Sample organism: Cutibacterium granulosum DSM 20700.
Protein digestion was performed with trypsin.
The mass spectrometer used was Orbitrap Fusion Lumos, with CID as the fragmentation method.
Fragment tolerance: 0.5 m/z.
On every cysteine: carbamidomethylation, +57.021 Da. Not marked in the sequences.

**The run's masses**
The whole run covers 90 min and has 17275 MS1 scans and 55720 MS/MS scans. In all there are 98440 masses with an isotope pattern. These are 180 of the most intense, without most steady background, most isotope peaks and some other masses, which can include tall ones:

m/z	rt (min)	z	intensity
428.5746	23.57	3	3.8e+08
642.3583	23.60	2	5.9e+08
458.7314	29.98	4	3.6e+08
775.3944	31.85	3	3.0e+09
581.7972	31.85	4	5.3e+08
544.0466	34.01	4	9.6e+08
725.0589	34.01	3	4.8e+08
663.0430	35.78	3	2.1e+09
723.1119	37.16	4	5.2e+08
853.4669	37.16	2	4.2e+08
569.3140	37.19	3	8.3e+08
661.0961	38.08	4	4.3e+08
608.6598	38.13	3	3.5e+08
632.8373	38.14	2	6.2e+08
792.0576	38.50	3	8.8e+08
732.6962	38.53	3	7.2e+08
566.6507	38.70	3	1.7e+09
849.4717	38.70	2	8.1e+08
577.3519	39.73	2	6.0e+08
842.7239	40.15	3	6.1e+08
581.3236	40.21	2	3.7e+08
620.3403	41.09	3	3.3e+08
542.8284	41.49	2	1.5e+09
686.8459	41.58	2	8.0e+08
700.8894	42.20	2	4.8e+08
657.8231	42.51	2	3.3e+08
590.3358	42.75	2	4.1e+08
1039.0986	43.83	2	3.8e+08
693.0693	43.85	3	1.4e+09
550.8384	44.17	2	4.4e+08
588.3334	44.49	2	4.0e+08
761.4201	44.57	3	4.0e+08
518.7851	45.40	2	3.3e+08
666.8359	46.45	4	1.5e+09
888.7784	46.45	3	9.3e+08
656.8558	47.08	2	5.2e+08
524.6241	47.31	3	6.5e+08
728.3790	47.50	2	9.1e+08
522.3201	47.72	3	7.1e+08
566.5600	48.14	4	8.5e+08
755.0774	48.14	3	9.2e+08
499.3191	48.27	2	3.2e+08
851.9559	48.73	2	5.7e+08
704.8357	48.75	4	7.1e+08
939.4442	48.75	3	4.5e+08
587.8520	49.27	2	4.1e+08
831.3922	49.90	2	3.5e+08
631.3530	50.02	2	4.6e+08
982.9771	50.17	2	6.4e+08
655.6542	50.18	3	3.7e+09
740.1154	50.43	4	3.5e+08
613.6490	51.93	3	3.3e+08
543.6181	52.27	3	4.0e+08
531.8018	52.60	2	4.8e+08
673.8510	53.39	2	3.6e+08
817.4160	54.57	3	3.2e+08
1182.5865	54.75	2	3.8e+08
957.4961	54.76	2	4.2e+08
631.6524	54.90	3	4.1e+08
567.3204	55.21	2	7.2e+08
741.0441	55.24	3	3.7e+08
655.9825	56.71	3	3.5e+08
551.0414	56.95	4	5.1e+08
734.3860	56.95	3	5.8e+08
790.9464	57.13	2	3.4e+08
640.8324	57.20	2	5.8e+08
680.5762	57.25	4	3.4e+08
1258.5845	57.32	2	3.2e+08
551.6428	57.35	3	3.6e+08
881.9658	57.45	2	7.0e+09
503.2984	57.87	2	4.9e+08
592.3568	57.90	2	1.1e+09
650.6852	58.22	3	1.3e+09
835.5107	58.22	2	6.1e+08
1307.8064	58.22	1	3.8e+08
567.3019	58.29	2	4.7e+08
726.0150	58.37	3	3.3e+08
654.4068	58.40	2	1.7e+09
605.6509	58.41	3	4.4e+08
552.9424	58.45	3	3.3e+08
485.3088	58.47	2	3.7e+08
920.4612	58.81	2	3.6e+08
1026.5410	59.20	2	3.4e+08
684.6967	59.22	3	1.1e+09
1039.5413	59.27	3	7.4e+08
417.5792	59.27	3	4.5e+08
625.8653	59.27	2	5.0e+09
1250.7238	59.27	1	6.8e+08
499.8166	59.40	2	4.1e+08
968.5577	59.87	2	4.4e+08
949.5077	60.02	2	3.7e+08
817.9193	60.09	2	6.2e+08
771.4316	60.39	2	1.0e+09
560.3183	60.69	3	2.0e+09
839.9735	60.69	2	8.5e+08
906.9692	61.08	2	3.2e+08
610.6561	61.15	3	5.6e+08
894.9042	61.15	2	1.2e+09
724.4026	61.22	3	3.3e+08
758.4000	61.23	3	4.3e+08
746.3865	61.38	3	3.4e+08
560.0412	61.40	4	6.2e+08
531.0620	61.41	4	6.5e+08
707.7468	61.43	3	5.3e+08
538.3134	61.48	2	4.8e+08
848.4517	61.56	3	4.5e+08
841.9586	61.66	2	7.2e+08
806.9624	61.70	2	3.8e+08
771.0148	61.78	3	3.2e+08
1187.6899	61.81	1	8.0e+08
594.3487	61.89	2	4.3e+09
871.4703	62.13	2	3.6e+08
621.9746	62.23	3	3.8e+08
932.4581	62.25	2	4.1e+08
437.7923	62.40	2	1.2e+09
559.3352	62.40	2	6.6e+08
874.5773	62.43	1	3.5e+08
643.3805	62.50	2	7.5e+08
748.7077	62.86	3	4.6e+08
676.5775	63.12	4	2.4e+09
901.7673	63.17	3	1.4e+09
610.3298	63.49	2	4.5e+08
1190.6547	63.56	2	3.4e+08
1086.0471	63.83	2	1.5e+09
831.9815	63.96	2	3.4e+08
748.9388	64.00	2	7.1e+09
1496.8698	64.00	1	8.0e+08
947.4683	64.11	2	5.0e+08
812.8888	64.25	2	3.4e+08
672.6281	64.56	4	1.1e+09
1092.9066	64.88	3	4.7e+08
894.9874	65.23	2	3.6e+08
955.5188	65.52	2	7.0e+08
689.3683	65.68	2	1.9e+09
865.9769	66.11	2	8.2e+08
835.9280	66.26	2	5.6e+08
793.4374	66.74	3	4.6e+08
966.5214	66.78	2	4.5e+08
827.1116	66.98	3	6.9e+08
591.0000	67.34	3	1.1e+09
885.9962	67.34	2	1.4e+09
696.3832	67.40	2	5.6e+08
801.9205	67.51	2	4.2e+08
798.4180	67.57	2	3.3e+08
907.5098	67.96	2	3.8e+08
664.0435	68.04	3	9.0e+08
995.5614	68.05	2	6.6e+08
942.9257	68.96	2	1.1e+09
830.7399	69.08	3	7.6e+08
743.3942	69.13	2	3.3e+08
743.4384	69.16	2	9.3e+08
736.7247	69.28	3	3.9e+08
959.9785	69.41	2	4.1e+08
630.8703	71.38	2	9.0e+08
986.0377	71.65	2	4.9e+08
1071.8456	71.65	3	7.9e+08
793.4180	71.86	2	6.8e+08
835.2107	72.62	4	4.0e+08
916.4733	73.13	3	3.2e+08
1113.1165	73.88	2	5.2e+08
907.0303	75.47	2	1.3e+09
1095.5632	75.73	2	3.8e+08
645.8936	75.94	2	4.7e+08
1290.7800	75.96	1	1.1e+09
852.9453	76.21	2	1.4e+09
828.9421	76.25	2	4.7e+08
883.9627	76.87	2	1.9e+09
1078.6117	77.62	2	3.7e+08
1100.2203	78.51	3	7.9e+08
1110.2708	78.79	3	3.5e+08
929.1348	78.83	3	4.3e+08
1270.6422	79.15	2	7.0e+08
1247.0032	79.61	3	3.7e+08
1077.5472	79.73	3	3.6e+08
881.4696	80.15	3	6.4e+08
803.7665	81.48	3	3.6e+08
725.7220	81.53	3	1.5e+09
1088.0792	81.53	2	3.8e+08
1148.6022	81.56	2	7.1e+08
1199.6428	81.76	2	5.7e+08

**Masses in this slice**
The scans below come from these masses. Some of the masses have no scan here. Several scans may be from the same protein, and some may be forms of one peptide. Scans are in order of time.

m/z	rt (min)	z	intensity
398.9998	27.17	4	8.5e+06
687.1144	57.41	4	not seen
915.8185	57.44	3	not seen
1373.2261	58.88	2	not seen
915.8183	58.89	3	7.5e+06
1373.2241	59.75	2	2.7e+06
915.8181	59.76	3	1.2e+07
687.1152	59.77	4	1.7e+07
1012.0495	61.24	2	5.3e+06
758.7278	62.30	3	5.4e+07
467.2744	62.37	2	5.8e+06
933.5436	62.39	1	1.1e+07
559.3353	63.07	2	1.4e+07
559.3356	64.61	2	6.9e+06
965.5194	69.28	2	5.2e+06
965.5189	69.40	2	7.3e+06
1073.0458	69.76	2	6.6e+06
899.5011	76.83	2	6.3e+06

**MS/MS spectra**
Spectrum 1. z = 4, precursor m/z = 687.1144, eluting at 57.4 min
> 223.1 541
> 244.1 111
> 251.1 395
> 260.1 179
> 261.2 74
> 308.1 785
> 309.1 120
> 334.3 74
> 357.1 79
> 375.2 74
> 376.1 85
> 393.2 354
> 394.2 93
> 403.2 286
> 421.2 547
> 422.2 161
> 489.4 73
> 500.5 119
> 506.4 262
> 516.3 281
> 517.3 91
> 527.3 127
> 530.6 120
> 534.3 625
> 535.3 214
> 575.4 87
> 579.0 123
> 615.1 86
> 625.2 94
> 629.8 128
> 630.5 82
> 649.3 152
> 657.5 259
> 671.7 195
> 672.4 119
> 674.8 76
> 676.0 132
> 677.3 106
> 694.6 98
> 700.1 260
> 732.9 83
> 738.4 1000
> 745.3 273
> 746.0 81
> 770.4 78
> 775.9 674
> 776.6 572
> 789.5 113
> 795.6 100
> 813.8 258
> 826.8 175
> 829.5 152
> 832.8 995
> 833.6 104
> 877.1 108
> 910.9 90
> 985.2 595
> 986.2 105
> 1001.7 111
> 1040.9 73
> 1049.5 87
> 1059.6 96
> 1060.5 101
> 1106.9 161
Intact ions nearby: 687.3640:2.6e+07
Peak identities:
260.1: y2 +IK
671.7: y12^2+
795.6: y14^2+ +TF
877.1: y15^2+ +Y
985.2: y17^2+ +N[+0.9840]T
1049.5: y18^2+ +Q
1106.9: y19^2+ +D
738.4: y19^3+
775.9: y20^3+ +L
813.8: y21^3+ +L
832.8: y22^3+ +G
251.1: b2 +SY
308.1: b3 +G
421.2: b4 +L
534.3: b5 +L
649.3: b6 +D
403.2: b4-18
516.3: b5-18
223.1: a2
422.2: b4 isotope
517.3: b5-18 isotope
535.3: b5 isotope
Peptide call: SYGLLDQN[+0.9840]TYTFLVKPTANKTEIK (75%) or SYGLLDQ[+0.9840]NTYTFLVKPTANKTEIK (15%)
From: Large ribosomal subunit protein uL23 (rplW, U1ETM8)

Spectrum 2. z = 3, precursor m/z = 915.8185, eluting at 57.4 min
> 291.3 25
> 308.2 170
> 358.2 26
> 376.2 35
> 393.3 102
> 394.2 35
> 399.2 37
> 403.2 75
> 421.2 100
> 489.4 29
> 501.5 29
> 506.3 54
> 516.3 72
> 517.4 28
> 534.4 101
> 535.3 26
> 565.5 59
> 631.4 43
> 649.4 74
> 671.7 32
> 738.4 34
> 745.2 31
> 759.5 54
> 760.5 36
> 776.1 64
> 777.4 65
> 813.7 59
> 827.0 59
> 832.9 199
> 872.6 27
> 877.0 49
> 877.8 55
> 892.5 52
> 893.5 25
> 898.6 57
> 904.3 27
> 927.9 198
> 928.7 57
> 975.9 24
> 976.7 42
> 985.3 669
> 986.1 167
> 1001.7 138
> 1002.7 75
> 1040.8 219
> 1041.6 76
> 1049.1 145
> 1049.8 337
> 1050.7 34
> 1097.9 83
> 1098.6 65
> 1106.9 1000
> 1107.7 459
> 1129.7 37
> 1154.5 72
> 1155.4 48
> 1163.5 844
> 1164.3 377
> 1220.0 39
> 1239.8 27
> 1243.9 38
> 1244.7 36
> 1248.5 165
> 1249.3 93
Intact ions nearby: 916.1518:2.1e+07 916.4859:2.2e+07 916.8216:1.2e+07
Peak identities:
1001.7: y9
1129.7: y10 +K
745.2: y13^2+ +FLV
877.0: y15^2+ +YT
927.9: y16^2+ +T
985.3: y17^2+ +N[+0.9840]
1049.1: y18^2+ +Q
1106.9: y19^2+ +D
1163.5: y20^2+ +L
1248.5: y22^2+ +GL
832.9: y22^3+
308.2: b3 +SYG
421.2: b4 +L
534.4: b5 +L
649.4: b6 +D
777.4: b7 +Q
892.5: b8 +N[+0.9840]
1097.9: y19-18^2+
516.3: b5-18
631.4: b6-18
393.3: a4
506.3: a5
517.4: b5-18 isotope
535.3: b5 isotope
893.5: b8 isotope
1002.7: y9 isotope
Peptide call: SYGLLDQN[+0.9840]TYTFLVKPTANKTEIK (90%)
From: Large ribosomal subunit protein uL23 (rplW, U1ETM8)

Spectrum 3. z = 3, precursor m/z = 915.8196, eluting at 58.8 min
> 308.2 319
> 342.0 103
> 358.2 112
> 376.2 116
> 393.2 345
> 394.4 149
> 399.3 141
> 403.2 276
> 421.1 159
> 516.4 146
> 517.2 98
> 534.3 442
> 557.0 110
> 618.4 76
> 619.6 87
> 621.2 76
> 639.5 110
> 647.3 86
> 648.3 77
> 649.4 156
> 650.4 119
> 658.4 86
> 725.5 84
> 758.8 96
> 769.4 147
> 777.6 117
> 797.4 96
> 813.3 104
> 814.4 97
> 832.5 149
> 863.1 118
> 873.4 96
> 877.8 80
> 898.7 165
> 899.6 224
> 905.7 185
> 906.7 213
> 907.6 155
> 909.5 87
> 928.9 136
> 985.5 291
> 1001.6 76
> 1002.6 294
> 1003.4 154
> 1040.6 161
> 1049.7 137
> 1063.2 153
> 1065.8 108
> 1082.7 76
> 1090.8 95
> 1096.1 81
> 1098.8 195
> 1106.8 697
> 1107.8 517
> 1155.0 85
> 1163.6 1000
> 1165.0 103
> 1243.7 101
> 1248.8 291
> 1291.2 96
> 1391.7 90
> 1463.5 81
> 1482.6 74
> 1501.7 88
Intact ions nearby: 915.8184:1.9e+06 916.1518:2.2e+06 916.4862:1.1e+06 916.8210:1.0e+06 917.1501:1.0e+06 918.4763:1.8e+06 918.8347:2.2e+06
Same precursor as scan 2. A modification may sit on another residue here, which would move the fragments between the two sites. The peaks in common include scan 2's b3, b4, b5, b6, y19^2+, y20^2+ and y22^3+.
Peak identities:
618.4: y5
905.7: y8 +TAN[+0.9840]
1002.6: y9 +P
877.8: y15^2+
1106.8: y19^2+
1163.6: y20^2+ +L
832.5: y22^3+ +GL
308.2: b3 +SYG
421.1: b4 +L
534.3: b5 +L
649.4: b6 +D
758.8: b13^2+
1243.7: b22^2+
403.2: b4-18
873.4: b8-18
1291.2: b23-18^2+
393.2: a4
985.5: y17^2+ or y9-17
1003.4: y9 isotope
Peptide call: SYGLLDQNTYTFLVKPTAN[+0.9840]KTEIK (80%)
From: Large ribosomal subunit protein uL23 (rplW, U1ETM8), if the peptide is right

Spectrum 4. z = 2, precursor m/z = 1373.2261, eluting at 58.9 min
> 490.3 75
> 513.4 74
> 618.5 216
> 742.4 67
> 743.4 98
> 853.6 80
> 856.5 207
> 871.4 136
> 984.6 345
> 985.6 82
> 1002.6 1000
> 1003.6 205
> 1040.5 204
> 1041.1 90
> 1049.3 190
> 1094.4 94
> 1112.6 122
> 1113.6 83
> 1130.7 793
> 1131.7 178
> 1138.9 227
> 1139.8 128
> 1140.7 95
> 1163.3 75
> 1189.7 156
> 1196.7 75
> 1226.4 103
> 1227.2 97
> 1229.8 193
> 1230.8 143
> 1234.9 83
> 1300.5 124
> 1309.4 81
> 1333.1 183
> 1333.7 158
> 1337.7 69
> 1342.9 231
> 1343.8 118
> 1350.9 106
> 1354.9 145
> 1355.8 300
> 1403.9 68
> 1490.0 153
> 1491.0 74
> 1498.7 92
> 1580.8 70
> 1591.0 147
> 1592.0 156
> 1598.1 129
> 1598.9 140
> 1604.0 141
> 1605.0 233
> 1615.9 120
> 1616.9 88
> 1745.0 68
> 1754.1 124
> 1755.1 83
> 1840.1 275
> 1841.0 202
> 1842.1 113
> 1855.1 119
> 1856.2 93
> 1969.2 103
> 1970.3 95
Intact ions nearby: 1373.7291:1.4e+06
Peak identities:
490.3: y4
618.5: y5 +K
1002.6: y9
1130.7: y10 +K
1229.8: y11 +V
1342.9: y12 +L
1490.0: y13 +F
1591.0: y14 +T
1754.1: y15 +Y
1855.1: y16 +T
1969.2: y17 +N
1049.3: y18^2+ +Q
1163.3: y20^2+ +LD
1403.9: b12
1615.9: b14 +LV
1841.0: b16 +KP
984.6: y9-18
1112.6: y10-18
1498.7: b13-18
1598.9: b14-17
1003.6: y9 isotope
1113.6: y10-18 isotope
1131.7: y10 isotope
1230.8: y11 isotope
1343.8: y12 isotope
1491.0: y13 isotope
1592.0: y14 isotope
1616.9: b14 isotope
1755.1: y15 isotope
1842.1: b16 isotope
1856.2: y16 isotope
1970.3: y17 isotope
Peptide call: SYGLLDQNTYTFLVKPTAN[+0.9840]KTEIK (95%)
From: Large ribosomal subunit protein uL23 (rplW, U1ETM8)

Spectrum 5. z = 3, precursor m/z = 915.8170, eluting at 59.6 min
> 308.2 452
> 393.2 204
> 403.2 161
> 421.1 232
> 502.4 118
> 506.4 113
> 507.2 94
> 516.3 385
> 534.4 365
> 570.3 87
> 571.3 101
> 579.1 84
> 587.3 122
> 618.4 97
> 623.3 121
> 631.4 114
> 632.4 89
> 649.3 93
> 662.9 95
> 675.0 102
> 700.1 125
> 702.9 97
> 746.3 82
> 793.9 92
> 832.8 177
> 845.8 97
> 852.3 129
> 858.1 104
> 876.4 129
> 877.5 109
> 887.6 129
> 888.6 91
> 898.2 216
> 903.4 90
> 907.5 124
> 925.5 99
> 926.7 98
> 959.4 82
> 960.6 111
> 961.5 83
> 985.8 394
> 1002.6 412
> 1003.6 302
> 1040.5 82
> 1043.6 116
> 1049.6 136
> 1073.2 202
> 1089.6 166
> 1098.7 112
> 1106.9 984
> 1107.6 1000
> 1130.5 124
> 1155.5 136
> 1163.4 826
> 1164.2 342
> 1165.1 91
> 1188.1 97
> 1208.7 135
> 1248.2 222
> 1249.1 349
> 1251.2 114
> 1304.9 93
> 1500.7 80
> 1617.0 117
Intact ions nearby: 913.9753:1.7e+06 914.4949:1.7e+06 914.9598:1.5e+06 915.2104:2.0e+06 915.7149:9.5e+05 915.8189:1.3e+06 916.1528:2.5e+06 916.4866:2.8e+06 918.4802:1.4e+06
Same precursor as scan 2, but 2 min later. A modification may sit on another residue here, which would move the fragments between the two sites. Recurring here: scan 2's b4, b5, b6, y18^2+, y19^2+, y20^2+, y22^2+ and y22^3+.
Peak identities:
618.4: y5
1002.6: y9
1130.5: y10 +K
1049.6: y18^2+
700.1: y18^3+
1106.9: y19^2+ +D
1163.4: y20^2+ +L
1248.2: y22^2+ +GL
832.8: y22^3+
308.2: b3 +SYG
421.1: b4 +L
534.4: b5 +L
649.3: b6 +D
1155.5: b10
516.3: b5-18
631.4: b6-18
393.2: a4
506.4: a5
403.2: b4-18 or y7^2+
1003.6: y9 isotope
Peptide call: SYGLLDQNTYTFLVKPTAN[+0.9840]KTEIK (85%)
From: Large ribosomal subunit protein uL23 (rplW, U1ETM8)

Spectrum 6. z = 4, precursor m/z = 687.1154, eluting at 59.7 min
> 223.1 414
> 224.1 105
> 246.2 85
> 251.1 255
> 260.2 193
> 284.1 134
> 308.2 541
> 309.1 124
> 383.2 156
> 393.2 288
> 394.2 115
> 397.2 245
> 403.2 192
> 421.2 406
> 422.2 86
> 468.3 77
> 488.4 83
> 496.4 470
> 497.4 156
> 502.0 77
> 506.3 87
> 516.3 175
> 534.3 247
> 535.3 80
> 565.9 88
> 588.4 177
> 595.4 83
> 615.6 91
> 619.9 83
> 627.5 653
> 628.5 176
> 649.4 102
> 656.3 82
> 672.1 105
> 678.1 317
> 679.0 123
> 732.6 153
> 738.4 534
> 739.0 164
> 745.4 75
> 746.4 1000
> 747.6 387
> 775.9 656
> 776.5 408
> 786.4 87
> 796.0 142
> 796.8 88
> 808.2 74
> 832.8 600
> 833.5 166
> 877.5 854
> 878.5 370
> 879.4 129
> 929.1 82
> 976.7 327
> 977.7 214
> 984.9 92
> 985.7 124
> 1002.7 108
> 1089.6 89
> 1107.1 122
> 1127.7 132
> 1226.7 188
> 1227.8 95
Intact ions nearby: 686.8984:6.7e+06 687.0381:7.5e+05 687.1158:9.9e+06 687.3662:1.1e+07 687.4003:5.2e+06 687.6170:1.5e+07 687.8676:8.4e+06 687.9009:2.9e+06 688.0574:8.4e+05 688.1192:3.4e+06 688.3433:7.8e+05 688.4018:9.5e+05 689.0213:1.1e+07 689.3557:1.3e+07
Same neutral mass as scan 2, at another charge, but 2 min later. A modification may sit on another residue here, which would move the fragments between the two sites. The peaks in common include scan 2's b3, b4, b5, b6, y13^2+, y15^2+, y19^2+ and y22^3+.
Peak identities:
260.2: y2 +IK
1002.7: y9
502.0: y9^2+
565.9: y10^2+ +K
615.6: y11^2+ +V
672.1: y12^2+ +L
745.4: y13^2+ +F
796.0: y14^2+ +T
877.5: y15^2+ +Y
1107.1: y19^2+
738.4: y19^3+
775.9: y20^3+ +L
832.8: y22^3+ +GL
251.1: b2 +SY
308.2: b3 +G
421.2: b4 +L
534.3: b5 +L
649.4: b6 +D
403.2: b4-18
516.3: b5-18
223.1: a2
393.2: a4
506.3: a5
786.4: y7-18 or b21^3+
422.2: b4 isotope
535.3: b5 isotope
Peptide call: SYGLLDQNTYTFLVKPTAN[+0.9840]KTEIK (75%)
From: Large ribosomal subunit protein uL23 (rplW, U1ETM8), if the peptide is right

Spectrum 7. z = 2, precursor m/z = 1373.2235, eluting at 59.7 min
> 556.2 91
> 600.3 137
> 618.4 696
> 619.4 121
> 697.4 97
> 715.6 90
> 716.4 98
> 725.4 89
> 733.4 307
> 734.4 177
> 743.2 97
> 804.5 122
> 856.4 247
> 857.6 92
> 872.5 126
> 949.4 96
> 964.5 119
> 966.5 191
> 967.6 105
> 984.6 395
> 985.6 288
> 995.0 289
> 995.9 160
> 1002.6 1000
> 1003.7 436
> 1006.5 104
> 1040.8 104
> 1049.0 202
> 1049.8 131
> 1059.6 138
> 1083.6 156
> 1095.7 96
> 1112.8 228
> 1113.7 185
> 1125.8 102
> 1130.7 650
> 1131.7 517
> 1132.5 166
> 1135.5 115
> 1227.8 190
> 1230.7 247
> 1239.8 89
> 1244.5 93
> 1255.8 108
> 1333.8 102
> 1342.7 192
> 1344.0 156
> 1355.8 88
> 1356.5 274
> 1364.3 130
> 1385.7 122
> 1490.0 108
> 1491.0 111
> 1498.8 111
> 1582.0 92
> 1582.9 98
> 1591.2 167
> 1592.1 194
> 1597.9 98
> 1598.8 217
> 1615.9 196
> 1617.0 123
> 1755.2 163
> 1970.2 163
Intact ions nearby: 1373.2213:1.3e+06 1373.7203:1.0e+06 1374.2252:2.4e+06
Peak identities:
618.4: y5
733.4: y6 +N[+0.9840]
804.5: y7 +A
1002.6: y9 +PT
1130.7: y10 +K
1342.7: y12 +LV
1490.0: y13 +F
1615.9: b14
872.5: b15^2+ +K
716.4: y6-17
984.6: y9-18
1385.7: b12-18
1498.8: b13-18
1597.9: b14-18
1598.8: b14-17
964.5: a9
1364.3: prec-18^2+
619.4: y5 isotope
734.4: y6 isotope
985.6: y9-18 isotope
1003.7: y9 isotope
1131.7: y10 isotope
1491.0: y13 isotope
1617.0: b14 isotope
Peptide call: SYGLLDQNTYTFLVKPTAN[+0.9840]KTEIK (50%)
From: Large ribosomal subunit protein uL23 (rplW, U1ETM8), if the peptide is right

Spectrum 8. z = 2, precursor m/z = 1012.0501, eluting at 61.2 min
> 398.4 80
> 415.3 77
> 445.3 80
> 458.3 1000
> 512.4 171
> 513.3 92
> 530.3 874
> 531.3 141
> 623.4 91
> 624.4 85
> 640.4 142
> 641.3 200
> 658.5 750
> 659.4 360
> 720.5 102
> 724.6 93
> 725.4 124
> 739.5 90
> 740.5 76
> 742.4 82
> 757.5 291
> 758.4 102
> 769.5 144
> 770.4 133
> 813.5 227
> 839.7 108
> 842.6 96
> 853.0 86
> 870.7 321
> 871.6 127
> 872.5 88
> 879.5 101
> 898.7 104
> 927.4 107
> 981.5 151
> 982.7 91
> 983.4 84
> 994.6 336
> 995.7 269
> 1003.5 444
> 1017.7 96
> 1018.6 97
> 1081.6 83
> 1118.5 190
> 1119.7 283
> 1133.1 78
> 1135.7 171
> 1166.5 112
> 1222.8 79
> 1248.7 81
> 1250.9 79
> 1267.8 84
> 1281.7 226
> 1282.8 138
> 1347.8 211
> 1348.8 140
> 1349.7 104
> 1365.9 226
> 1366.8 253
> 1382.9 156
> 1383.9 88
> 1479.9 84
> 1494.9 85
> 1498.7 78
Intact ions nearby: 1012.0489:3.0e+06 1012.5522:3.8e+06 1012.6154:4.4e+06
Peak identities:
530.3: y5
658.5: y6 +K
757.5: y7 +V
1017.7: y9 +FL
1118.5: y10 +T
1281.7: y11 +Y
1382.9: y12 +T
641.3: b6
742.4: b7 +T
415.3: y4-18
512.4: y5-18
640.4: y6-18
739.5: y7-18
1479.9: y13-17
623.4: b6-18
725.4: b7-17
1135.7: b10-18
1248.7: b11-18
1347.8: b12-18
870.7: y8 or y15^2+
1365.9: b12 or y12-17
1003.5: prec-18^2+
531.3: y5 isotope
659.4: y6 isotope
758.4: y7 isotope
1282.8: y11 isotope
1348.8: b12-18 isotope
1383.9: y12 isotope
Peptide call: GLLDQNTYTFLVKPTANK (99%)
From: Large ribosomal subunit protein uL23 (rplW, U1ETM8)

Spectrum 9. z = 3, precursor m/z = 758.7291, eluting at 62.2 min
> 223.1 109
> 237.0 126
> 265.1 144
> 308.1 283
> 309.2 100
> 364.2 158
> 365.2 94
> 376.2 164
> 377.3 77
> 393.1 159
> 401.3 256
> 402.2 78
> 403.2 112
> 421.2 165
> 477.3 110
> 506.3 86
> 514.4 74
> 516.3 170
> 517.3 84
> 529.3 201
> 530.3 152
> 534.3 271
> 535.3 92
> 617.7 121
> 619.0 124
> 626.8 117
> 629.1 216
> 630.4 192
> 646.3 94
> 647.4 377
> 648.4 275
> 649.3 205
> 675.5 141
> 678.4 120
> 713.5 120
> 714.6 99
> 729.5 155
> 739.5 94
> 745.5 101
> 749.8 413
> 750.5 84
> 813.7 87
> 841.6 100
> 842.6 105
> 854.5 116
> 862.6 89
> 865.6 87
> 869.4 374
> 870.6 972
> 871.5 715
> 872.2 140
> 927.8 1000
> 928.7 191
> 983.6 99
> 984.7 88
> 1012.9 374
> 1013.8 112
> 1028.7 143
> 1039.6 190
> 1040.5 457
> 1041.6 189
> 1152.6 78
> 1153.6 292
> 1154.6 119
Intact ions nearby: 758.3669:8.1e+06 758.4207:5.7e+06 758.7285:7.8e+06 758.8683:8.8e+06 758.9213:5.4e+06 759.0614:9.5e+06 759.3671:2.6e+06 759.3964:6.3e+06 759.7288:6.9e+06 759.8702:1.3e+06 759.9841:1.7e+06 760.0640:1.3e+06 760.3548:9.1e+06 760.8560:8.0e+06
Peak identities:
813.7: y14^2+
927.8: y16^2+ +LD
619.0: y16^3+
1012.9: y18^2+ +GL
308.1: b3 +SYG
421.2: b4 +L
534.3: b5 +L
514.4: y5-17
854.5: y8-17
403.2: b4-18
516.3: b5-18
223.1: a2
506.3: a5
749.8: y13^2+ or b13-18^2+
535.3: b5 isotope
Peptide call: SYGLLDQNTYTFLVKPTAN[+0.9840]K (35%) or SYGLLDQN[+0.9840]TYTFLVKPTANK (30%) or SYGLLDQ[+0.9840]NTYTFLVKPTANK (10%)
From: Large ribosomal subunit protein uL23 (rplW, U1ETM8), if the peptide is right

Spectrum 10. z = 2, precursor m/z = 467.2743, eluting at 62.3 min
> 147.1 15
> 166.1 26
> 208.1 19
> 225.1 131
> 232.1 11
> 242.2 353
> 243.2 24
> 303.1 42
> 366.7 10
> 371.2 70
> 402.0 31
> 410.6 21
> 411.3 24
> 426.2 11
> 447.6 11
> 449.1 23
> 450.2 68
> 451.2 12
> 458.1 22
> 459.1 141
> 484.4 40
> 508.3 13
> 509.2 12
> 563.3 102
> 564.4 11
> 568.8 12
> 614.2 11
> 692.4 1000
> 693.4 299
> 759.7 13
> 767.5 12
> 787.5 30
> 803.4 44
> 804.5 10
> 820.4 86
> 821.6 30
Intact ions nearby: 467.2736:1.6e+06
Peak identities:
147.1: y1 +K
303.1: y3 +GV
450.2: y4 +F
563.3: y5 +I
692.4: y6 +E
820.4: y7 +Q
242.2: b2 +IQ
371.2: b3 +E
484.4: b4 +I
787.5: b7 +FGV
803.4: y7-17
225.1: b2-17
459.1: prec-17^2+
451.2: y4 isotope
564.4: y5 isotope
693.4: y6 isotope
804.5: y7-17 isotope
821.6: y7 isotope
Peptide call: IQEIFGVK (99%)
From: Large ribosomal subunit protein uL23 (rplW, U1ETM8)

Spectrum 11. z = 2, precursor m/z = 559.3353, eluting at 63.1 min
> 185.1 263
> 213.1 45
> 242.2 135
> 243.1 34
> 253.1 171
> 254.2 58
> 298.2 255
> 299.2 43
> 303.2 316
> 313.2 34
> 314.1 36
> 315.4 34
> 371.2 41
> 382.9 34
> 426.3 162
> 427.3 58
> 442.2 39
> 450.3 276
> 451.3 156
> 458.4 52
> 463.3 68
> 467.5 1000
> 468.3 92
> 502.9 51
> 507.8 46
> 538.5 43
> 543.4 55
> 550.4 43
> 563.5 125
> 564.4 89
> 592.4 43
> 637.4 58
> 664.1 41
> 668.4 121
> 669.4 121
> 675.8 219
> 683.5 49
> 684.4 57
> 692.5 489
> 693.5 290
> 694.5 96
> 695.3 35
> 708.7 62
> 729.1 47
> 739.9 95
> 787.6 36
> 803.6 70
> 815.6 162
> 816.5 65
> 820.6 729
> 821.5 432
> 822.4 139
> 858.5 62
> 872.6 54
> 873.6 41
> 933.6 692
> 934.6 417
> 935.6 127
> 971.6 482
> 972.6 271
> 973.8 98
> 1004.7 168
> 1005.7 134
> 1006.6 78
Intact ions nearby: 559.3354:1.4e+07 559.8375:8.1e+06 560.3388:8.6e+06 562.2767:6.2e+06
Against scan 10, this peptide measures about 184.12 Da heavier. The peaks in common include that scan's y3, y4, y5, y6 and y7. Shifted by that mass: that scan's b2 to 426.3 (b4 here), b4 to 668.4 (b6 here), b7 to 971.6 (b9 here).
Peak identities:
303.2: y3 +GVK
450.3: y4 +F
563.5: y5 +I
692.5: y6 +E
820.6: y7 +Q
933.6: y8 +I
467.5: y8^2+
1004.7: y9 +A
502.9: y9^2+
185.1: b2 +IA
298.2: b3 +I
426.3: b4 +Q
668.4: b6 +EI
815.6: b7 +F
872.6: b8 +G
971.6: b9 +V
803.6: y7-17
787.6: a7
550.4: prec-18^2+
427.3: b4 isotope
693.5: y6 isotope
816.5: b7 isotope
821.5: y7 isotope
934.6: y8 isotope
972.6: b9 isotope
1005.7: y9 isotope
Peptide call: IAIQEIFGVK (99%)
From: Large ribosomal subunit protein uL23 (rplW, U1ETM8)

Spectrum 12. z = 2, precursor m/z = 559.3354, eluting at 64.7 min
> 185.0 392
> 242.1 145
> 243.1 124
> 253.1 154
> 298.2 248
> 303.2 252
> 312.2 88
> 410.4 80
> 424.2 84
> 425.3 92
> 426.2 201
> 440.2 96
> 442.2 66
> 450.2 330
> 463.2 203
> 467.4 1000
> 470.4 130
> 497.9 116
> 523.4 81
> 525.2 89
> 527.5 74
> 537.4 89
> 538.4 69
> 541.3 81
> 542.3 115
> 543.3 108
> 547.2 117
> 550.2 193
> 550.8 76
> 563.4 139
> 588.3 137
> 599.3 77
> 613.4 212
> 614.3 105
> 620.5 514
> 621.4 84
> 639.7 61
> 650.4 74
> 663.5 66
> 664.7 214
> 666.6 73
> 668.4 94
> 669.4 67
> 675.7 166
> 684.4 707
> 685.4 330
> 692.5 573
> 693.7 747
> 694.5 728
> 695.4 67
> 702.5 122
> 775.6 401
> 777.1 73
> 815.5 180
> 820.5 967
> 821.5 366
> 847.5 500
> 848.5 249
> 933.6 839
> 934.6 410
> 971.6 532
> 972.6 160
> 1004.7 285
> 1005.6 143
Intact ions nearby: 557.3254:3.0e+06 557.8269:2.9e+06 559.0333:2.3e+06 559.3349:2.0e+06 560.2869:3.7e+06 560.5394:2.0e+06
Same precursor as scan 11, but 2 min later. Recurring here: scan 11's y3, y4, y5, y6, y7, y8, y8^2+ and y9.
Peak identities:
303.2: y3 +GVK
450.2: y4 +F
563.4: y5 +I
692.5: y6 +E
820.5: y7 +Q
933.6: y8 +I
467.4: y8^2+
1004.7: y9 +A
185.0: b2 +IA
298.2: b3 +I
426.2: b4 +Q
668.4: b6 +EI
815.5: b7 +F
971.6: b9 +GV
537.4: b5-18
650.4: b6-18
527.5: a5
550.2: prec-18^2+
821.5: y7 isotope
934.6: y8 isotope
972.6: b9 isotope
1005.6: y9 isotope
Peptide call: IAIQEIFGVK (99%)
From: Large ribosomal subunit protein uL23 (rplW, U1ETM8)

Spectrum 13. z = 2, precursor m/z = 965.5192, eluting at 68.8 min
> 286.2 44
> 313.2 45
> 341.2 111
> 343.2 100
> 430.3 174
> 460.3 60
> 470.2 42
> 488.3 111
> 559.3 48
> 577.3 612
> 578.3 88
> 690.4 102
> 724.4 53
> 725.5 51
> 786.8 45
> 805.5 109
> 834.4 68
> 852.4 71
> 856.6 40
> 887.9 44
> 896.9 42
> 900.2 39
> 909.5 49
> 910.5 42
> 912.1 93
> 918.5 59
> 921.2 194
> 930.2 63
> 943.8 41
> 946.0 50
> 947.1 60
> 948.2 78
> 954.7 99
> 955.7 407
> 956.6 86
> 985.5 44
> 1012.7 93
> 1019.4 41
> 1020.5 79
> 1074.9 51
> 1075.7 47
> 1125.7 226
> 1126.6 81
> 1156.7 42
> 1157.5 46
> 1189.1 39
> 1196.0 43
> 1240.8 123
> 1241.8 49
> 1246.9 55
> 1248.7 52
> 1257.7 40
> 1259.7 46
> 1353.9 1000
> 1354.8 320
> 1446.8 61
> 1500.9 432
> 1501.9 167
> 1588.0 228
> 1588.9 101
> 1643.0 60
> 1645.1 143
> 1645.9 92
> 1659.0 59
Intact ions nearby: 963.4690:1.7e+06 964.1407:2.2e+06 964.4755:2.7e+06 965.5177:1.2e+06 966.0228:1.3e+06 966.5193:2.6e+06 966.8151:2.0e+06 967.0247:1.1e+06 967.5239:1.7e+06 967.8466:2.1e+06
Peak identities:
286.2: y3 +PVA
343.2: y4 +G
430.3: y5 +S
577.3: y6 +F
690.4: y7 +I
805.5: y8 +D
918.5: y9 +I
1446.8: y14
930.2: y18^2+
856.6: b9
1012.7: b10 +R
1125.7: b11 +I
1240.8: b12 +D
1353.9: b13 +I
1500.9: b14 +F
1588.0: b15 +S
1645.1: b16 +G
559.3: y6-18
912.1: b18-18^2+
921.2: b18^2+ or y18-18^2+
578.3: y6 isotope
1126.6: b11 isotope
1241.8: b12 isotope
1354.8: b13 isotope
1501.9: b14 isotope
1588.9: b15 isotope
1645.9: b16 isotope
Peptide call: AIVTVAEGDRIDIFSGPVA (99%)
From: Large ribosomal subunit protein uL23 (rplW, U1ETM8)

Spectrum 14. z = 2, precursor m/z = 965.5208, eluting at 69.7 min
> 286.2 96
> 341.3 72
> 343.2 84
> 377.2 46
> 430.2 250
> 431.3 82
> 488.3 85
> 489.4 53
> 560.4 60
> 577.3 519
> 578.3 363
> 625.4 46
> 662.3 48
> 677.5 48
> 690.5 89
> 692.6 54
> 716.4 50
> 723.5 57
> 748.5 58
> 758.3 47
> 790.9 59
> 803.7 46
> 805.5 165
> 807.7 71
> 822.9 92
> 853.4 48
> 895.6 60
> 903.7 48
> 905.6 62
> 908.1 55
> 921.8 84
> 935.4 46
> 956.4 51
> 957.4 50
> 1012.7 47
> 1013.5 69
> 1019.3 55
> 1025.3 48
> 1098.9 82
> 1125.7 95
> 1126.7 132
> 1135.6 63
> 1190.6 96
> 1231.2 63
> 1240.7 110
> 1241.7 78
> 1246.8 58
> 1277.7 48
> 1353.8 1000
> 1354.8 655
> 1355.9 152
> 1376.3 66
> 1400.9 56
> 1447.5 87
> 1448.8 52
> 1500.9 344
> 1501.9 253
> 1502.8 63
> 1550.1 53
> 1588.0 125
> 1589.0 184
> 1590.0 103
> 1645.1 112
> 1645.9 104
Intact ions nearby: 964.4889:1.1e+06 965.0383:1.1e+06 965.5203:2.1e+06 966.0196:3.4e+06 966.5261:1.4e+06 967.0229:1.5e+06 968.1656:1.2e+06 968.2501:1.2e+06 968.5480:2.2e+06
Same precursor as scan 13. Recurring here: scan 13's b15, b16, y3, y4, y5, y6, y7 and y8.
Peak identities:
286.2: y3 +PVA
343.2: y4 +G
430.2: y5 +S
577.3: y6 +F
690.5: y7 +I
805.5: y8 +D
1246.8: y12
1012.7: b10
1125.7: b11 +I
1240.7: b12 +D
1353.8: b13 +I
677.5: b13^2+
1500.9: b14 +F
1588.0: b15 +S
1645.1: b16 +G
560.4: y6-17
723.5: b8-18
431.3: y5 isotope
1241.7: b12 isotope
1354.8: b13 isotope
1501.9: b14 isotope
1645.9: b16 isotope
Peptide call: AIVTVAEGDRIDIFSGPVA (99%)
From: Large ribosomal subunit protein uL23 (rplW, U1ETM8)

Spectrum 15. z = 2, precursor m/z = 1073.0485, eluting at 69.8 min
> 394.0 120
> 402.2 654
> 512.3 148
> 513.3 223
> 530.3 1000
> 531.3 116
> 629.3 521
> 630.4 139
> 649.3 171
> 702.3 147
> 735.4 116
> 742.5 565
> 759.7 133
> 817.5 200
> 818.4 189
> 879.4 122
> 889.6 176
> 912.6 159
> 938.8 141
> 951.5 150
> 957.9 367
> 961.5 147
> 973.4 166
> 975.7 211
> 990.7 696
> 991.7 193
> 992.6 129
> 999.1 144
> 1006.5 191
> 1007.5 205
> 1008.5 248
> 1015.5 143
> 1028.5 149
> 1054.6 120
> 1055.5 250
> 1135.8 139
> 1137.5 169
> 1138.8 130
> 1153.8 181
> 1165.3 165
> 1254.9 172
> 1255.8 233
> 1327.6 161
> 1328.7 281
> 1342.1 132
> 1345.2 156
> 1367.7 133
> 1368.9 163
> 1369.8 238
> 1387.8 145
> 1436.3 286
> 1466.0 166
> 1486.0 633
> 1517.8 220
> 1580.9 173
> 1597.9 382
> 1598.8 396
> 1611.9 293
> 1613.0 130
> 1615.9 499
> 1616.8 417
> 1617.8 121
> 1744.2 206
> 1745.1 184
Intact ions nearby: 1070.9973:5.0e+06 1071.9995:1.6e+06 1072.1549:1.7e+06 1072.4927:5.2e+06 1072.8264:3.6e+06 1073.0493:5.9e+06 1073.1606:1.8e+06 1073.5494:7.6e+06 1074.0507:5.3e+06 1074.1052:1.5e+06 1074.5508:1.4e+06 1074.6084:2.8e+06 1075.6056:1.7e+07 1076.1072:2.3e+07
Compared with scan 5, this peptide measures about 600.35 Da lighter. Shared peaks include scan 5's b6. Shifted by that mass: that scan's y9 to 402.2 (y4 here), y10 to 530.3 (y5 here).
Peak identities:
402.2: y4
530.3: y5 +K
629.3: y6 +V
742.5: y7 +L
889.6: y8 +F
990.7: y9 +T
1153.8: y10 +Y
1254.9: y11 +T
1368.9: y12 +N
1611.9: y14 +DQ
649.3: b6
1615.9: b14
512.3: y5-18
513.3: y5-17
1137.5: b10-18
1597.9: b14-18
531.3: y5 isotope
630.4: y6 isotope
991.7: y9 isotope
1598.8: b14-18 isotope
1613.0: y14 isotope
1616.8: b14 isotope
Peptide call: SYGLLDQNTYTFLVKPTAN (99%)
From: Large ribosomal subunit protein uL23 (rplW, U1ETM8)

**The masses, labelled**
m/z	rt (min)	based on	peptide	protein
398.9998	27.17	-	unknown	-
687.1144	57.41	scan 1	SYGLLDQN[+0.9840]TYTFLVKPTANKTEIK (site uncertain)	rplW
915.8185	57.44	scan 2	SYGLLDQN[+0.9840]TYTFLVKPTANKTEIK	rplW
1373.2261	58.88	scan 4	SYGLLDQNTYTFLVKPTAN[+0.9840]KTEIK	rplW
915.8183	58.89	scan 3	SYGLLDQNTYTFLVKPTAN[+0.9840]KTEIK (uncertain)	rplW, if the peptide is right
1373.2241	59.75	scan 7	SYGLLDQNTYTFLVKPTAN[+0.9840]KTEIK (only a guess)	rplW, if the peptide is right
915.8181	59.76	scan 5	SYGLLDQNTYTFLVKPTAN[+0.9840]KTEIK	rplW
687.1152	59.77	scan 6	SYGLLDQNTYTFLVKPTAN[+0.9840]KTEIK (uncertain)	rplW, if the peptide is right
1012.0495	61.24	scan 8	GLLDQNTYTFLVKPTANK	rplW
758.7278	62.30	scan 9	SYGLLDQNTYTFLVKPTAN[+0.9840]K (only a guess)	rplW, if the peptide is right
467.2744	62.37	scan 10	IQEIFGVK	rplW
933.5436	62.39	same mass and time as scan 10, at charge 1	IQEIFGVK	rplW
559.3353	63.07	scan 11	IAIQEIFGVK	rplW
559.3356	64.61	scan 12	IAIQEIFGVK	rplW
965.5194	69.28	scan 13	AIVTVAEGDRIDIFSGPVA	rplW
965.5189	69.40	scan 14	AIVTVAEGDRIDIFSGPVA	rplW
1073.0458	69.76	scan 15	SYGLLDQNTYTFLVKPTAN	rplW
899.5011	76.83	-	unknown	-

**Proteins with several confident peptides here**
- Scans 1, 2, 4, 5, 8, 10, 11, 12, 13, 14 and 15: 6 peptides of Large ribosomal subunit protein uL23 (rplW, U1ETM8). These scans cover residues 22-55 and 84-102 of its 102 residues. Scans 3, 6, 7 and 9 may belong here too.